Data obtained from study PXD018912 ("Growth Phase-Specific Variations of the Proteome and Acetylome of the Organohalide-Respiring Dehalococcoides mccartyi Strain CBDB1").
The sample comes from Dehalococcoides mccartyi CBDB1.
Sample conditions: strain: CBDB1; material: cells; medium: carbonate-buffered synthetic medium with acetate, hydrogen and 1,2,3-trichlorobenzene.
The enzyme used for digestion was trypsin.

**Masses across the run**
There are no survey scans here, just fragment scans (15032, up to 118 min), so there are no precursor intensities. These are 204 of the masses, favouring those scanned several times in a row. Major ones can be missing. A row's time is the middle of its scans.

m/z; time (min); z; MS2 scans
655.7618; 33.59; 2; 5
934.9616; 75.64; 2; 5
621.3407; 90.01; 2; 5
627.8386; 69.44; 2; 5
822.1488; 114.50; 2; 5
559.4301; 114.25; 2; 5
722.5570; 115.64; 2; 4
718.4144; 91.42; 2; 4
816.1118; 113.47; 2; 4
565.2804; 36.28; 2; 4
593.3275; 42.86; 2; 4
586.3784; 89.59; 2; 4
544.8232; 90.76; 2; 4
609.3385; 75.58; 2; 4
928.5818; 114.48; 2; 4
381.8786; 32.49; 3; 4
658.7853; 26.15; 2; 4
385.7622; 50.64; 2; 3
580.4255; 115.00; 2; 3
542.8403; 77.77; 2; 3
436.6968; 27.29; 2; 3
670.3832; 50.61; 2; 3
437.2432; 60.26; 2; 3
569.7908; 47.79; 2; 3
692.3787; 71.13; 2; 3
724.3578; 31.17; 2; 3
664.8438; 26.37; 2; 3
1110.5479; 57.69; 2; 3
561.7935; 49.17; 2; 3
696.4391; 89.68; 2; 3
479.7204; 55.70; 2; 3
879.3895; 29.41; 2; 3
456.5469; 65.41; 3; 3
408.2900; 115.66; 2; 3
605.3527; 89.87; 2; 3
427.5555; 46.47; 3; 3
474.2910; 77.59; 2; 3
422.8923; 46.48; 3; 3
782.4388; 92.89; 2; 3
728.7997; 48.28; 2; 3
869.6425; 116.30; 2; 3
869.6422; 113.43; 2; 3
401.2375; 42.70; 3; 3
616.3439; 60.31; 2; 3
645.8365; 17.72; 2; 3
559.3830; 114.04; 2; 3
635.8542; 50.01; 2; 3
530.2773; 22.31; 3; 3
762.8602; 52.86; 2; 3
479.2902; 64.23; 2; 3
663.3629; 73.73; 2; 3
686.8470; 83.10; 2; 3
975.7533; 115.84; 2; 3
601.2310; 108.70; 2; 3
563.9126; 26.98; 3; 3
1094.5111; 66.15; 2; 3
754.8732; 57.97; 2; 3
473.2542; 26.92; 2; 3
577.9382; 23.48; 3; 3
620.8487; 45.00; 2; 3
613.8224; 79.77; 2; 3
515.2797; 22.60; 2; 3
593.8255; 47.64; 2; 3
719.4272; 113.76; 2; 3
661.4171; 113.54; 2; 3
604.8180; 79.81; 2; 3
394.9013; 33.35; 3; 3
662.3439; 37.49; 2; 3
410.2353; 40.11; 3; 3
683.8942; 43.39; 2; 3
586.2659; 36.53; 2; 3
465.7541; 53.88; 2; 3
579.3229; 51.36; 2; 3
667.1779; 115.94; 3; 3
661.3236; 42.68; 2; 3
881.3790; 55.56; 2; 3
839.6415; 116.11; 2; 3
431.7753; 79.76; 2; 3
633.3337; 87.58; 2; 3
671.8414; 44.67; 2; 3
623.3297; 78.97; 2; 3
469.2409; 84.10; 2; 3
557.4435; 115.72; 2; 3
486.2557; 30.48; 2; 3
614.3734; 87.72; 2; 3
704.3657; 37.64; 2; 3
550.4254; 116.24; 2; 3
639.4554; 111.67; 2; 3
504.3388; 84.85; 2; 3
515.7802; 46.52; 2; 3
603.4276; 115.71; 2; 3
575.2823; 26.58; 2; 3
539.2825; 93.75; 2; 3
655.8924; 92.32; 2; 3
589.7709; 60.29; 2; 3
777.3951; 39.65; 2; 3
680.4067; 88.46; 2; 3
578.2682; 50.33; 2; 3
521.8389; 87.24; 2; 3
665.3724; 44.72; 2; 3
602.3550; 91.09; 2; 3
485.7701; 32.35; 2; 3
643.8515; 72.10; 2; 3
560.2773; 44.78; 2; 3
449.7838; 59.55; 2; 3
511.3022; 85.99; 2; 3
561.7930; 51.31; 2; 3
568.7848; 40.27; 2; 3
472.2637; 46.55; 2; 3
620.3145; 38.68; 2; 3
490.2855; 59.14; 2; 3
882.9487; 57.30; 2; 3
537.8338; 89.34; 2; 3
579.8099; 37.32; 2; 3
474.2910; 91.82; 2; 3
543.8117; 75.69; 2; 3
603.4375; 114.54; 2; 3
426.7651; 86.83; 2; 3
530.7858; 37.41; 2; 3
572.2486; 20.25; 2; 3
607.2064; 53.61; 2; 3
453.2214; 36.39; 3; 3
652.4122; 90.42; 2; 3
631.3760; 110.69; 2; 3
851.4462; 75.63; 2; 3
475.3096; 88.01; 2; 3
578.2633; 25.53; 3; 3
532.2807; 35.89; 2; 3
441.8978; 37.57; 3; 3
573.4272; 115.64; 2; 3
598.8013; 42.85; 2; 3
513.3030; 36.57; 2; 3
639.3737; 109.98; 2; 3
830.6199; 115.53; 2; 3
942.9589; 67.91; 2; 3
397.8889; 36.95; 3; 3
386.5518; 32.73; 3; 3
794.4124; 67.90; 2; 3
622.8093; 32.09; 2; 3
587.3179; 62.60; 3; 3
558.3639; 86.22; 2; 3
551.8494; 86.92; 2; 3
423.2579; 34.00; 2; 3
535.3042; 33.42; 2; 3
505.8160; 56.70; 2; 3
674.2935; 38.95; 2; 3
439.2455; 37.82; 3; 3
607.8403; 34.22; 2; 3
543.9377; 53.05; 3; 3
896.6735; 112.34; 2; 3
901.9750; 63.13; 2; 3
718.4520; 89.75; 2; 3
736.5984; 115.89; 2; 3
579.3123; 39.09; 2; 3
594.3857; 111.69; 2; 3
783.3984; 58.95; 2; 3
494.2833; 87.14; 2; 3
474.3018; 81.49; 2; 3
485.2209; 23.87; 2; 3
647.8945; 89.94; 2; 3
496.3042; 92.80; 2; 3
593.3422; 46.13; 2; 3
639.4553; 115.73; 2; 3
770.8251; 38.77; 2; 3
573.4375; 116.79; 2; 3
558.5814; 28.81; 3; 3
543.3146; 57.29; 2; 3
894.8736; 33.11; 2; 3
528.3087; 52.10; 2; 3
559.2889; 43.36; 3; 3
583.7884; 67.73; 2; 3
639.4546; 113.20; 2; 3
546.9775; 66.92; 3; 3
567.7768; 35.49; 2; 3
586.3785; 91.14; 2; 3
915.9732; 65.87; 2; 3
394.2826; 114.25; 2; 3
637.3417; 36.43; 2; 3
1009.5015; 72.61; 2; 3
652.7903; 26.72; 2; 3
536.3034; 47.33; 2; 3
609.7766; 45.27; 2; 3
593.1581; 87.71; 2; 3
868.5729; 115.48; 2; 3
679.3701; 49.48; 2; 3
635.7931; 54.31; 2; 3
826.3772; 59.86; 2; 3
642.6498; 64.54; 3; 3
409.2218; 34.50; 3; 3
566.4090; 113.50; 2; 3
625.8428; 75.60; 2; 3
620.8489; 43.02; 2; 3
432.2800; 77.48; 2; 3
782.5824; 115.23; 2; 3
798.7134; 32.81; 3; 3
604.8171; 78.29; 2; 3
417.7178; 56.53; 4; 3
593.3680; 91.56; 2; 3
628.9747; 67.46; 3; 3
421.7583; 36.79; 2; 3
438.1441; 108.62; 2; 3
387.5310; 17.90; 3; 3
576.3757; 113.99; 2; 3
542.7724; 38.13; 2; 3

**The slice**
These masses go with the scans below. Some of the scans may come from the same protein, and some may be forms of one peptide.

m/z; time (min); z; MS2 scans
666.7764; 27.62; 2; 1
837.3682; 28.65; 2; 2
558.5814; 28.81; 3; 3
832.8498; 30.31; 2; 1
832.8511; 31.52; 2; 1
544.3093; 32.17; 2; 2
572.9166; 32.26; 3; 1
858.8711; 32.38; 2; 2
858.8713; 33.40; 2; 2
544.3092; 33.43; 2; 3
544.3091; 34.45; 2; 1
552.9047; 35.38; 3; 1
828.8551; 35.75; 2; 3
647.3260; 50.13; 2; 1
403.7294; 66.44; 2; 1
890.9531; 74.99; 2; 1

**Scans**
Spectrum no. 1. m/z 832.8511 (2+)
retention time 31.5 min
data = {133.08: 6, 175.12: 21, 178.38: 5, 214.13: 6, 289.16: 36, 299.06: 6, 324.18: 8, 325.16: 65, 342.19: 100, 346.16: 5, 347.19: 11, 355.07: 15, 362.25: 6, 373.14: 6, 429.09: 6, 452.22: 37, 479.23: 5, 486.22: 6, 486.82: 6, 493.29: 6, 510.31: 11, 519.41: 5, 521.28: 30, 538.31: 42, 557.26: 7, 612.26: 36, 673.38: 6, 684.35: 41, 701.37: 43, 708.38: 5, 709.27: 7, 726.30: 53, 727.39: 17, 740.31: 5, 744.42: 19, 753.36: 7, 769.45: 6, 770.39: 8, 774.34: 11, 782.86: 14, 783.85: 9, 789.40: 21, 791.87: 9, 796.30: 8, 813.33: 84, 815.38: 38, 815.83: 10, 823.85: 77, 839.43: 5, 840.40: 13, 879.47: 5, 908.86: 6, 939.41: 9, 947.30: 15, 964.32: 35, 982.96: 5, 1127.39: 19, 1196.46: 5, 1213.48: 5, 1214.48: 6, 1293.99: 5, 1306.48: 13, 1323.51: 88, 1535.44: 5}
Matches:
#1 QGRPVYC[+47.9847]SNC[+57.0215]YNR: 90%
Peak identities: 342.19: b3; 1323.51: y10; 813.33: y6; 823.85: parent-H2O 2+; 325.16: b3-NH3; 726.30: y5; 701.37: b6; 538.31: b5; 684.35: b6-NH3; 452.22: y3; 289.16: y2; 612.26: y4; 964.32: y7; 521.28: b5-NH3; 175.12: y1; 1127.39: y8; 947.30: y7-NH3; 1306.48: y10-NH3; 510.31: a5; 939.41: b8; 796.30: y6-NH3; 324.18: b3-H2O; 709.27: y5-NH3; 1214.48: b10 13C; 673.38: a6; 214.13: internal-GR; 740.31: y11 2+; 1213.48: b10

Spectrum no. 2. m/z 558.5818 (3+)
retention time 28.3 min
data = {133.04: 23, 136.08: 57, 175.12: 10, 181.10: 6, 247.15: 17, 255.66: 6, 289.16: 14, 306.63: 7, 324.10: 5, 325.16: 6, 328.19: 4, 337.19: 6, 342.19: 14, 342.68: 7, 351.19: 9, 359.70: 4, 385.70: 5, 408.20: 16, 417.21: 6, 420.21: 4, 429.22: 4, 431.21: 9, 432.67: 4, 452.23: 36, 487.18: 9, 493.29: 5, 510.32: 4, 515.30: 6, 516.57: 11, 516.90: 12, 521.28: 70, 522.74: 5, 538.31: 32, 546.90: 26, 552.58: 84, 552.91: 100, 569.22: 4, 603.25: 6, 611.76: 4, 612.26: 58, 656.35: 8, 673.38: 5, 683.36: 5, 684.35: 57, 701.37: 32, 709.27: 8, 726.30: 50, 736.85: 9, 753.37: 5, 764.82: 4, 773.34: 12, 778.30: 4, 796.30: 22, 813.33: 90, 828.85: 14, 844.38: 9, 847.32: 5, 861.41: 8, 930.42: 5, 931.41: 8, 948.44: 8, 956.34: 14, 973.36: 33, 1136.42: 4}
Compared with scan 1, the neutral mass is about 9.04 Da heavier. Shared peaks include that scan's b5, b6, y1, y2, y3, y4, y5 and y6. Moved by the same mass: scan 1's b8 to 948.44, y7 to 973.36, y8 to 1136.42.
Matches:
#1 QGRPVYC[+57.0215]SNC[+57.0215]YNR: 99%
Peak identities: 552.91: parent-H2O 3+ 13C; 813.33: y6; 552.58: parent-H2O 3+; 521.28: b5-NH3; 612.26: y4; 684.35: b6-NH3; 136.08: imm Y; 726.30: y5; 452.23: y3; 973.36: y7; 701.37: b6; 538.31: b5; 133.04: imm C(cam); 796.30: y6-NH3; 289.16: y2; 956.34: y7-NH3; 342.19: b3; 773.34: y12 2+; 175.12: y1; 431.21: b7 2+; 844.38: b7-NH3; 487.18: y7 2+; 351.19: b6 2+; 709.27: y5-NH3; 931.41: b8-NH3; 861.41: b7; 948.44: b8; 306.63: y4 2+; 342.68: b6-NH3 2+; 325.16: b3-NH3; 603.25: b10-NH3 2+; 673.38: a6; 683.36: b6-H2O; 522.74: b9-H2O 2+; 930.42: b8-H2O; 324.10: internal-YC[+57.0215]; 1136.42: y8; 611.76: b10 2+; 510.32: a5; 764.82: y12-NH3 2+

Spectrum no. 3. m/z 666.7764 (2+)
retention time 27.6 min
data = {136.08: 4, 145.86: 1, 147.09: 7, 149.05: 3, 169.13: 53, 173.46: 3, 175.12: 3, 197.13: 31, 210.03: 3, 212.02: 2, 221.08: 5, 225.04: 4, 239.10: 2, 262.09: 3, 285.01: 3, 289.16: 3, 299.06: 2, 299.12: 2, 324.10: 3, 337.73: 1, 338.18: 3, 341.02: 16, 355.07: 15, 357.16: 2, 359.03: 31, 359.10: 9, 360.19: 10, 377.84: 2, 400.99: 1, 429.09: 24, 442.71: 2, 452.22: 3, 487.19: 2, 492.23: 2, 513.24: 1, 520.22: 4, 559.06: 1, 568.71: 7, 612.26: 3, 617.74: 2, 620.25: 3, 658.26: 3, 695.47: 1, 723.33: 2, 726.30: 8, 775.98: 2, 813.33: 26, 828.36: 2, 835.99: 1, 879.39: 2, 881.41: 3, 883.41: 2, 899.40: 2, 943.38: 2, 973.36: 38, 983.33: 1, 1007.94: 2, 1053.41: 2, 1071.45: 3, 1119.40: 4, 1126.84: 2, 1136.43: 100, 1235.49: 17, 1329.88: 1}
Compared with scan 2, this peptide measures about 341.19 Da lighter. The peaks in common include that scan's y2, y3, y4, y5, y6, y7, y7 2+ and y8. Shifted by that mass: scan 2's b5 to 197.13 (b2 here), b6 to 360.19 (b3 here), b7 to 520.22 (b4 here).
Matches:
#1 PVYC[+57.0215]SNC[+57.0215]YNR: 99%
Peak identities: 1136.43: y8; 169.13: a2; 973.36: y7; 197.13: b2; 813.33: y6; 1235.49: y9; 360.19: b3; 726.30: y5; 568.71: y8 2+; 1119.40: y8-NH3; 520.22: b4; 136.08: imm Y; 452.22: y3; 612.26: y4; 175.12: y1; 289.16: y2; 324.10: internal-YC[+57.0215]; 658.26: parent-NH3 2+; 487.19: y7 2+; 492.23: a4

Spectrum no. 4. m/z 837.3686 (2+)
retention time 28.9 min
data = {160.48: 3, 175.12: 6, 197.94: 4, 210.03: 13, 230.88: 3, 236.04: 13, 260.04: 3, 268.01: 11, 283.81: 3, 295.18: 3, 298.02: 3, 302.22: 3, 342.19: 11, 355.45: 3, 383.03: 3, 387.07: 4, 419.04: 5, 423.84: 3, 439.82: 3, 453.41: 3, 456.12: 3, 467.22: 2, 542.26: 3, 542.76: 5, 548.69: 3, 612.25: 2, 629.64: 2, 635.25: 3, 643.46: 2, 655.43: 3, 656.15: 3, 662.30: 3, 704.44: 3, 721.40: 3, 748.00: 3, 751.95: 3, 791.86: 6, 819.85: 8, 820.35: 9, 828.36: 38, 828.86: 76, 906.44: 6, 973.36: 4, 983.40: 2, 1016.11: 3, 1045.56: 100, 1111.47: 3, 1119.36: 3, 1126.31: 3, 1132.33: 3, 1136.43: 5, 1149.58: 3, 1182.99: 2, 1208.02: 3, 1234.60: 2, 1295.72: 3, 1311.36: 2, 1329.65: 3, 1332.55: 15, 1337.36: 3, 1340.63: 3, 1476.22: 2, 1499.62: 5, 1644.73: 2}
The same neutral mass as scan 2, in a different charge state. Shared peaks include scan 2's b3, y1, y4, y7 and y8.
Matches:
#1 QGRPVYC[+57.0215]SNC[+57.0215]YNR: 90%
Peak identities: 828.86: parent-NH3 2+; 828.36: parent-H2O 2+; 1332.55: y10; 342.19: b3; 175.12: y1; 1499.62: b12; 1136.43: y8; 973.36: y7; 612.25: y4

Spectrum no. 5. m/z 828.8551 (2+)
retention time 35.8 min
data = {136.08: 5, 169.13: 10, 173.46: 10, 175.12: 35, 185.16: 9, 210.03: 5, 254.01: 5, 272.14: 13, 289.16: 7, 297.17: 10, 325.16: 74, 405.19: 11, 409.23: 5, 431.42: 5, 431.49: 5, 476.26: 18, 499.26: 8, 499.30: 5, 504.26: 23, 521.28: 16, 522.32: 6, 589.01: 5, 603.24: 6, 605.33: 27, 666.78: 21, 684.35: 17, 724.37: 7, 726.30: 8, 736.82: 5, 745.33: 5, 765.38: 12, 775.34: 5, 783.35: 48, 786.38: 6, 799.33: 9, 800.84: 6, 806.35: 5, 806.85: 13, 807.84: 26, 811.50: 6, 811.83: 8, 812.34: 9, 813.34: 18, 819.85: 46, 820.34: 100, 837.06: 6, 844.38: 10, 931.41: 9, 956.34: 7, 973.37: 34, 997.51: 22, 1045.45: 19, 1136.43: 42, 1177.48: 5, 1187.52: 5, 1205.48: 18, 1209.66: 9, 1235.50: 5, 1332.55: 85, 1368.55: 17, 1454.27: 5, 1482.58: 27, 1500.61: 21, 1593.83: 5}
Compared with scan 4, this peptide measures about 17.03 Da lighter. Recurring here: scan 4's y1, y7, y8 and y10. Moved by the same mass: that scan's b3 to 325.16, b12 to 1482.58.
Matches:
#1 [-17.0265]-QGRPVYC[+57.0215]SNC[+57.0215]YNR: 99%
Peak identities: 820.34: parent-NH3 2+; 1332.55: y10; 325.16: b3; 819.85: parent-H2O 2+; 1136.43: y8; 175.12: y1; 973.37: y7; 1482.58: b12; 504.26: b5-NH3; 666.78: y10 2+; 1045.45: b9; 813.34: y6; 1205.48: b10; 1368.55: b11; 684.35: b6; 521.28: b5; 272.14: y2-NH3; 405.19: b4-NH3; 844.38: b7; 297.17: a3; 931.41: b8; 726.30: y5; 956.34: y7-NH3; 289.16: y2; 603.24: b10 2+; 136.08: imm Y; 1235.50: y9; 1177.48: a10

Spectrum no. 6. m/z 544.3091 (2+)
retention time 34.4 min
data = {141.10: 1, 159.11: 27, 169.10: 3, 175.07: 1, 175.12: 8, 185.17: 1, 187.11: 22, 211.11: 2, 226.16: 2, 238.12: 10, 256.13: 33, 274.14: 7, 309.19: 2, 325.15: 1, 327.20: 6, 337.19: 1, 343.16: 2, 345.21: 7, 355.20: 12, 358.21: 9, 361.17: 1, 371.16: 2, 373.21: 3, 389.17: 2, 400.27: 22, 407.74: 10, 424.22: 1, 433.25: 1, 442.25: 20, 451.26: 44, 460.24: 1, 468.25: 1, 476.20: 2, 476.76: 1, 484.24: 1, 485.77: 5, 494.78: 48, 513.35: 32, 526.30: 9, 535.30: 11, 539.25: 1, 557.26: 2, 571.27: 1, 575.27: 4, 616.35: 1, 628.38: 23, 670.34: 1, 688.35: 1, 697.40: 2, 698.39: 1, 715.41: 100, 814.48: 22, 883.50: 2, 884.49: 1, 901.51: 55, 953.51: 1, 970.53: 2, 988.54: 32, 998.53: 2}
Matches: unknown

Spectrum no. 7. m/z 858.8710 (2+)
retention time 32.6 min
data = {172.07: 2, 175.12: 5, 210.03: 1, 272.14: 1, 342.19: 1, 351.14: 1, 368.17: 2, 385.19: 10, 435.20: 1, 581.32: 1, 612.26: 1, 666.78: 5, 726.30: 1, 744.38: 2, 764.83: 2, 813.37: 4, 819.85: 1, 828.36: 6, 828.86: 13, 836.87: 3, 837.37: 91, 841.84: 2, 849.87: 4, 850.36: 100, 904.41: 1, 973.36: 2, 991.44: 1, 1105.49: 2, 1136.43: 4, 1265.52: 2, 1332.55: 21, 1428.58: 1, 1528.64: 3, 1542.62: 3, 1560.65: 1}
Against scan 2, this peptide measures about 43.00 Da heavier. The peaks in common include that scan's y1, y4, y5, y7 and y8. Moved by the same mass: that scan's b3 to 385.19, b5 to 581.32, b6 to 744.38, b7 to 904.41, b8 to 991.44.
Matches:
#1 [+43.0058]-QGRPVYC[+57.0215]SNC[+57.0215]YNR: 85%
Peak identities: 850.36: parent-NH3 2+; 1332.55: y10; 385.19: b3; 175.12: y1; 666.78: y10 2+; 849.87: parent-H2O 2+; 1136.43: y8; 1542.62: b12; 1528.64: y12-NH3; 172.07: b1; 1265.52: b10; 973.36: y7; 368.17: b3-NH3; 764.83: y12-NH3 2+; 1105.49: b9; 744.38: b6; 581.32: b5; 904.41: b7; 1428.58: b11; 726.30: y5; 272.14: y2-NH3; 991.44: b8; 435.20: y3-NH3; 612.26: y4

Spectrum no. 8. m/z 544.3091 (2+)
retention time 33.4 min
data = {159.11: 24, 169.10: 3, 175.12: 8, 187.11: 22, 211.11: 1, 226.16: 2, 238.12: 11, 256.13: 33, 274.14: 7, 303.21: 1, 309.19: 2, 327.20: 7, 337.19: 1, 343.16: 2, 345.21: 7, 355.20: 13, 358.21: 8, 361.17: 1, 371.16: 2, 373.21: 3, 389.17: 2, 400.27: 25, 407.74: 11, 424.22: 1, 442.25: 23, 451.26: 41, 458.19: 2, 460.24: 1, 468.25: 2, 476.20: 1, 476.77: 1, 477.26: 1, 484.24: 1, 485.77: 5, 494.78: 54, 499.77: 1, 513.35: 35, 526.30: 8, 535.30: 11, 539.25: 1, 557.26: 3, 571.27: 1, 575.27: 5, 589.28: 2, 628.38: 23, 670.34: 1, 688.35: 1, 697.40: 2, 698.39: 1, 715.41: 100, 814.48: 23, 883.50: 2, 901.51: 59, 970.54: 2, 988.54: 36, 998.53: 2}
Matches: unknown

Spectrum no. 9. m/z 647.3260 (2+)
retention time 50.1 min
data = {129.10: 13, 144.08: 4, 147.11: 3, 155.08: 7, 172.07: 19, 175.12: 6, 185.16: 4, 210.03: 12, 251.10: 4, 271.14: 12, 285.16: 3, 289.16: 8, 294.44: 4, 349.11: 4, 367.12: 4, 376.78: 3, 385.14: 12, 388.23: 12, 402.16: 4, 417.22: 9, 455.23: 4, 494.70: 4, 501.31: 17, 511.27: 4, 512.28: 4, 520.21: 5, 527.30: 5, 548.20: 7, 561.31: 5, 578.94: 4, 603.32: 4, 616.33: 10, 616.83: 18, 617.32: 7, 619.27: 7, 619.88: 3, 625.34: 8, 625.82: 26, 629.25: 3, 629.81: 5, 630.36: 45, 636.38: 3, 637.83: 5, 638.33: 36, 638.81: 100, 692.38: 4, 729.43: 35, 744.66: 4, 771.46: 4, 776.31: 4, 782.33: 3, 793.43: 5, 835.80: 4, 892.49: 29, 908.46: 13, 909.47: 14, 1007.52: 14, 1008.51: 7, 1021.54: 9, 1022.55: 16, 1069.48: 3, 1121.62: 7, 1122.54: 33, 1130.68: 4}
Matches: not identified

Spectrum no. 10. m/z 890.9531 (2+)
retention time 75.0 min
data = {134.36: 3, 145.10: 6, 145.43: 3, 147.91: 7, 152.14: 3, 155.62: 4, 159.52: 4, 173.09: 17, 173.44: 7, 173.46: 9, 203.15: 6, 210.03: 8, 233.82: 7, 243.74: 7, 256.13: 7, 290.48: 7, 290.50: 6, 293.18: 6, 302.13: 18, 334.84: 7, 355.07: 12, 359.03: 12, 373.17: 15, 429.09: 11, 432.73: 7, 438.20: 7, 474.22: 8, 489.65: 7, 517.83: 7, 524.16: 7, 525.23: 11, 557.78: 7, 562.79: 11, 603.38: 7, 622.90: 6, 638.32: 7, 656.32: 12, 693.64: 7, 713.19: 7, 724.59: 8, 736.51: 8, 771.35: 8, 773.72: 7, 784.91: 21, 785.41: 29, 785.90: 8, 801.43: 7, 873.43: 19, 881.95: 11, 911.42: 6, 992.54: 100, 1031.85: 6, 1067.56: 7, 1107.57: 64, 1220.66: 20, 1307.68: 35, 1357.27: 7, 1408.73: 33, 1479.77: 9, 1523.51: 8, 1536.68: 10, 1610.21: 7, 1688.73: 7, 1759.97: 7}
Matches:
#1 TAEATSLDPYETLTIR: 99%
Peak identities: 992.54: y8; 1107.57: y9; 1307.68: y11; 1408.73: y12; 1220.66: y10; 302.13: b3; 173.09: b2; 373.17: b4; 656.32: b7-H2O; 881.95: parent-H2O 2+; 1479.77: y13; 474.22: b5; 771.35: b8-H2O; 603.38: y5; 145.10: a2

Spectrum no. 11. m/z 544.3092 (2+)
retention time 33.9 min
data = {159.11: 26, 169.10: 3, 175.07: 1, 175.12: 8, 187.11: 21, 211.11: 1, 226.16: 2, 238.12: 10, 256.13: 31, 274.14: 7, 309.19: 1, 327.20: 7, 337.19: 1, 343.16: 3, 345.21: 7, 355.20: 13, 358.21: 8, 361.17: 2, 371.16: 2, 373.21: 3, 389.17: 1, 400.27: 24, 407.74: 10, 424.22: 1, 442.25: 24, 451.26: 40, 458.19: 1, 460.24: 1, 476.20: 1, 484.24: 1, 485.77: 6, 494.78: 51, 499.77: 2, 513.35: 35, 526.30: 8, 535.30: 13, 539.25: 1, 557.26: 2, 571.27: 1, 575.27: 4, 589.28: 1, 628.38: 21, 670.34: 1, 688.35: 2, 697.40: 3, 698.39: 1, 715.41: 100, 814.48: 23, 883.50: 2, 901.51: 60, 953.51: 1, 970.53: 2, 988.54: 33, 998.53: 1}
Matches: unidentified

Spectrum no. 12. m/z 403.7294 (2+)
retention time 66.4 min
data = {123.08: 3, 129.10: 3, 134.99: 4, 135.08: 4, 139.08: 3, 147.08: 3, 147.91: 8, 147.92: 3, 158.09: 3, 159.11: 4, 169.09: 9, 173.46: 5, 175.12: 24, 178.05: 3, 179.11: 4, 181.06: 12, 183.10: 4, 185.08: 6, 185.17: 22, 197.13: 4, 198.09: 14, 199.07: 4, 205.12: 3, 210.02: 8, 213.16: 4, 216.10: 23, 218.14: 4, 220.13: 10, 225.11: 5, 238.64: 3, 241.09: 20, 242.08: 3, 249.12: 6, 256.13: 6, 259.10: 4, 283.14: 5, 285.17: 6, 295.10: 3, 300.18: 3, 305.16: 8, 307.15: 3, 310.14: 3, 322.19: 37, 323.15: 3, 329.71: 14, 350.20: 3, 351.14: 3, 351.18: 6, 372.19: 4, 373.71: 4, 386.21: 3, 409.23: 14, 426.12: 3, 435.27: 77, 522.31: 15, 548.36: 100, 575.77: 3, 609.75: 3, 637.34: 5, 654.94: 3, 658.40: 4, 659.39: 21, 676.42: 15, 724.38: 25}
Matches: unidentified

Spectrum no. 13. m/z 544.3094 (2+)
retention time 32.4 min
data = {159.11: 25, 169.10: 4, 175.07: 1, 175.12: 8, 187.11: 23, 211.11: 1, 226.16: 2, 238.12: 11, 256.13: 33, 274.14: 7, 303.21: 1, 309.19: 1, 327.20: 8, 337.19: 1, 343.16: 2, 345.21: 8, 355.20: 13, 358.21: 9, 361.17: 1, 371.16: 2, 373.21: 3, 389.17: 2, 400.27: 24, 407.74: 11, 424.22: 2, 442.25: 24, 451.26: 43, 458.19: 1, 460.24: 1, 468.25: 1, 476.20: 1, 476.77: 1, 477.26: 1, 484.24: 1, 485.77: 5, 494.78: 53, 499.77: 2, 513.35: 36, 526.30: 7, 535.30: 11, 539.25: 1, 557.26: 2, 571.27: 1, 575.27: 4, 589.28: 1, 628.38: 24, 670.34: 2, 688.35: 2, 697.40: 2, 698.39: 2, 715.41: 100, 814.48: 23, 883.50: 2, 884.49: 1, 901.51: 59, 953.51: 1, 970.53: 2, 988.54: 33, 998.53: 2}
Matches: unassigned

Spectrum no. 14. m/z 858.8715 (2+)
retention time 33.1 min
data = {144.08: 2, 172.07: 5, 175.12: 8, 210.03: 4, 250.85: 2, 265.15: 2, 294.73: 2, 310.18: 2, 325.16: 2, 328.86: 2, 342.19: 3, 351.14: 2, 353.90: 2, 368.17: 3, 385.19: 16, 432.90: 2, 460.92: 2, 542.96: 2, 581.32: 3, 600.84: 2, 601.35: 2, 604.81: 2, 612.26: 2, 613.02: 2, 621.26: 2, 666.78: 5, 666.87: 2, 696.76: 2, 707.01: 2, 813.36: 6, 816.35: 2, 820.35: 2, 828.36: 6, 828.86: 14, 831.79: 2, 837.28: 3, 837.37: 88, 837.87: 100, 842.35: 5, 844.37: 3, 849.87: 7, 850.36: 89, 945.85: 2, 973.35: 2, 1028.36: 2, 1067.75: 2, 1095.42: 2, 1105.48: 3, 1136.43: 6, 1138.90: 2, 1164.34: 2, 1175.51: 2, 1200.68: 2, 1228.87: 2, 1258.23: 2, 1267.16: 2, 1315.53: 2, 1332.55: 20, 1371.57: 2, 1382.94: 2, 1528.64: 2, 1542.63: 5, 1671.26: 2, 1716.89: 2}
Same precursor as scan 7. The peaks in common include that scan's b5, b9, b12, y1, y4, y8, y10 and y10 2+.
Matches:
#1 [+43.0058]-QGRPVYC[+57.0215]SNC[+57.0215]YNR: 90%
Peak identities: 850.36: parent-NH3 2+; 1332.55: y10; 385.19: b3; 175.12: y1; 849.87: parent-H2O 2+; 1136.43: y8; 666.78: y10 2+; 1542.63: b12; 172.07: b1; 1105.48: b9; 368.17: b3-NH3; 581.32: b5; 1315.53: y10-NH3; 1528.64: y12-NH3; 612.26: y4; 144.08: a1

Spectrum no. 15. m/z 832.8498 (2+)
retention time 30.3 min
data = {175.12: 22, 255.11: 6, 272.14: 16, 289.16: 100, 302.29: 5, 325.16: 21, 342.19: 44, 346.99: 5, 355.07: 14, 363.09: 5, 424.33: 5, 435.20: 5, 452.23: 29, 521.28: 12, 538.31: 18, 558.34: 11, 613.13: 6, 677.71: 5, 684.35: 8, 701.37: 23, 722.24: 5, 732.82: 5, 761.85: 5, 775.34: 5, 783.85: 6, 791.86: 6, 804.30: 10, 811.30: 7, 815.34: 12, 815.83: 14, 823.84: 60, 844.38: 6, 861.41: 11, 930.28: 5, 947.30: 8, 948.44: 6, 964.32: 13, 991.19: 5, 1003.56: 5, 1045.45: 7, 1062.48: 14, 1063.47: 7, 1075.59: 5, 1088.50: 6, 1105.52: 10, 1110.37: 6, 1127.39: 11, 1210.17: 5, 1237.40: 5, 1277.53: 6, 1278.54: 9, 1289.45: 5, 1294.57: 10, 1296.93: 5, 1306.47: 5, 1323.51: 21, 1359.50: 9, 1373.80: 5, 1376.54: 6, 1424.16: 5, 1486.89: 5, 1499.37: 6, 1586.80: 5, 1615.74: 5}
Same precursor as scan 1. A modification may sit on another residue here, which would move the fragments between the two sites. Recurring here: scan 1's b5, b6, y1, y2, y3, y7, y8 and y10.
Matches:
#1 QGRPVYC[+57.0215]SNC[+47.9847]YNR: 90%
Peak identities: 289.16: y2; 823.84: parent-H2O 2+; 342.19: b3; 452.23: y3; 701.37: b6; 175.12: y1; 325.16: b3-NH3; 1323.51: y10; 538.31: b5; 272.14: y2-NH3; 1062.48: b9; 964.32: y7; 521.28: b5-NH3; 1127.39: y8; 861.41: b7; 804.30: y6; 1359.50: b11-NH3; 684.35: b6-NH3; 947.30: y7-NH3; 1045.45: b9-NH3; 1376.54: b11; 1110.37: y8-NH3; 948.44: b8; 844.38: b7-NH3; 1306.47: y10-NH3; 435.20: y3-NH3

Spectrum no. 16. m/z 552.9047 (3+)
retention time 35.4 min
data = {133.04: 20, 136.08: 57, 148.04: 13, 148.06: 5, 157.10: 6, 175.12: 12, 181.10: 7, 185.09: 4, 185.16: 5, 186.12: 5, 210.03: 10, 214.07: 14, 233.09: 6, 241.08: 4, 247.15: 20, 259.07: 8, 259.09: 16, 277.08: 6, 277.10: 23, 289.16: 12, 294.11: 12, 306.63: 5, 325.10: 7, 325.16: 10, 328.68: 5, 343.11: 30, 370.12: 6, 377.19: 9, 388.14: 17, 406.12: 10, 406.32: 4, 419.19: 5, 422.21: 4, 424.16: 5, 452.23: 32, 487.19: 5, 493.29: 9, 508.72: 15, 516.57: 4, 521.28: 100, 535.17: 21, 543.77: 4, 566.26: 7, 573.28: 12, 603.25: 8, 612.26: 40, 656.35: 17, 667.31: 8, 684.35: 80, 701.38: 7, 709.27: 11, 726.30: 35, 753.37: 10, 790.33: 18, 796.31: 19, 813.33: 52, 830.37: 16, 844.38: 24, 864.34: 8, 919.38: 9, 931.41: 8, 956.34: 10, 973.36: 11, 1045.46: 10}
Same neutral mass as scan 5, in a different charge state and at about the same time. Recurring here: that scan's b8, b9, b10 2+, y1, y2, y5, y6 and y7.
Matches:
#1 [-17.0265]-QGRPVYC[+57.0215]SNC[+57.0215]YNR: 99%
Peak identities: 521.28: b5; 684.35: b6; 136.08: imm Y; 813.33: y6; 612.26: y4; 726.30: y5; 452.23: y3; 844.38: b7; 133.04: imm C(cam); 796.31: y6-NH3; 656.35: a6; 289.16: y2; 175.12: y1; 973.36: y7; 709.27: y5-NH3; 956.34: y7-NH3; 325.16: b3; 1045.46: b9; 493.29: a5; 931.41: b8; 603.25: b10 2+; 487.19: y7 2+; 306.63: y4 2+; 422.21: b4
Looks chimeric with: EM[+15.9949]YTFEDR/2 at m/z 553.73, with 419.19: y3; 566.26: y4; 667.31: y5; 830.37: y6

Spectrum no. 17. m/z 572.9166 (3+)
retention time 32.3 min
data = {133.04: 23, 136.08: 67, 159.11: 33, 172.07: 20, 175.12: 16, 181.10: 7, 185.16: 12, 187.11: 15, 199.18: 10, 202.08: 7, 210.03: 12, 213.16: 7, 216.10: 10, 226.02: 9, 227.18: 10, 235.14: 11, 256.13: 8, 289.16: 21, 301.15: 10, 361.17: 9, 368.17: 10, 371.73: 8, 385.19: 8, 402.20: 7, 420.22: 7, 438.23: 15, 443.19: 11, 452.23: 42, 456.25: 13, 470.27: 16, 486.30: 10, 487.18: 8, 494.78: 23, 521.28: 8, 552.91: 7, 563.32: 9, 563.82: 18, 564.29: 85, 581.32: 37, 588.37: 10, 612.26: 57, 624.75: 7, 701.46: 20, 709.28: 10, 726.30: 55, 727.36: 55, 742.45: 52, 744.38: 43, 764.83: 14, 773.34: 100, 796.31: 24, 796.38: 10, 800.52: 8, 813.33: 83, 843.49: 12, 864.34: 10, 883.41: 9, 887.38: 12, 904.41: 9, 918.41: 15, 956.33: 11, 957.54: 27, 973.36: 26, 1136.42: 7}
Same neutral mass as scan 14, at another charge. The peaks in common include scan 14's b1, b3, b5, y1, y4 and y8.
Matches:
#1 [+43.0058]-QGRPVYC[+57.0215]SNC[+57.0215]YNR: 80%
Peak identities: 773.34: y12 2+; 564.29: b5-NH3; 813.33: y6; 136.08: imm Y; 612.26: y4; 726.30: y5; 727.36: b6-NH3; 744.38: b6; 452.23: y3; 581.32: b5; 973.36: y7; 796.31: y6-NH3; 133.04: imm C(cam); 289.16: y2; 172.07: b1; 175.12: y1; 764.83: y12-NH3 2+; 887.38: b7-NH3; 956.33: y7-NH3; 709.28: y5-NH3; 368.17: b3-NH3; 904.41: b7; 385.19: b3; 487.18: y7 2+; 1136.42: y8; 202.08: internal-SN; 624.75: b10-NH3 2+

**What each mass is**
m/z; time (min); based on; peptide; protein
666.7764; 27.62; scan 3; PVYC[+57.0215]SNC[+57.0215]YNR; cbdbB26
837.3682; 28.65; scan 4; QGRPVYC[+57.0215]SNC[+57.0215]YNR; cbdbB26
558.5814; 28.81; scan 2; QGRPVYC[+57.0215]SNC[+57.0215]YNR; cbdbB26
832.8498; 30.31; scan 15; QGRPVYC[+57.0215]SNC[+47.9847]YNR; cbdbB26
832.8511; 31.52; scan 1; QGRPVYC[+47.9847]SNC[+57.0215]YNR; cbdbB26
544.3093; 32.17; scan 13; not assigned; -
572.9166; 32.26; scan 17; [+43.0058]-QGRPVYC[+57.0215]SNC[+57.0215]YNR (uncertain); cbdbB26, if the peptide is right
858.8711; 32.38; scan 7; [+43.0058]-QGRPVYC[+57.0215]SNC[+57.0215]YNR; cbdbB26
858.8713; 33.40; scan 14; [+43.0058]-QGRPVYC[+57.0215]SNC[+57.0215]YNR; cbdbB26
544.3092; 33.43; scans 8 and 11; not assigned; -
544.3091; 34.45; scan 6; not assigned; -
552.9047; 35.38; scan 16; [-17.0265]-QGRPVYC[+57.0215]SNC[+57.0215]YNR; cbdbB26
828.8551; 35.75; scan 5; [-17.0265]-QGRPVYC[+57.0215]SNC[+57.0215]YNR; cbdbB26
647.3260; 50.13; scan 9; not assigned; -
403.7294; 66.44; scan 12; not assigned; -
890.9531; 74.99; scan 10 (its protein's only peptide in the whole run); TAEATSLDPYETLTIR; DNA-binding response regulator, LuxR family (A0A916KMN9) (rests on one peptide)

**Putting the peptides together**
- Scans 1, 2, 3, 4, 5, 7, 14, 15 and 16: 2 peptides of Zinc-binding protein (cbdbB26, A0A916KMY3). These scans cover residues 89-101 of its 106 residues. Scan 17 may belong here too.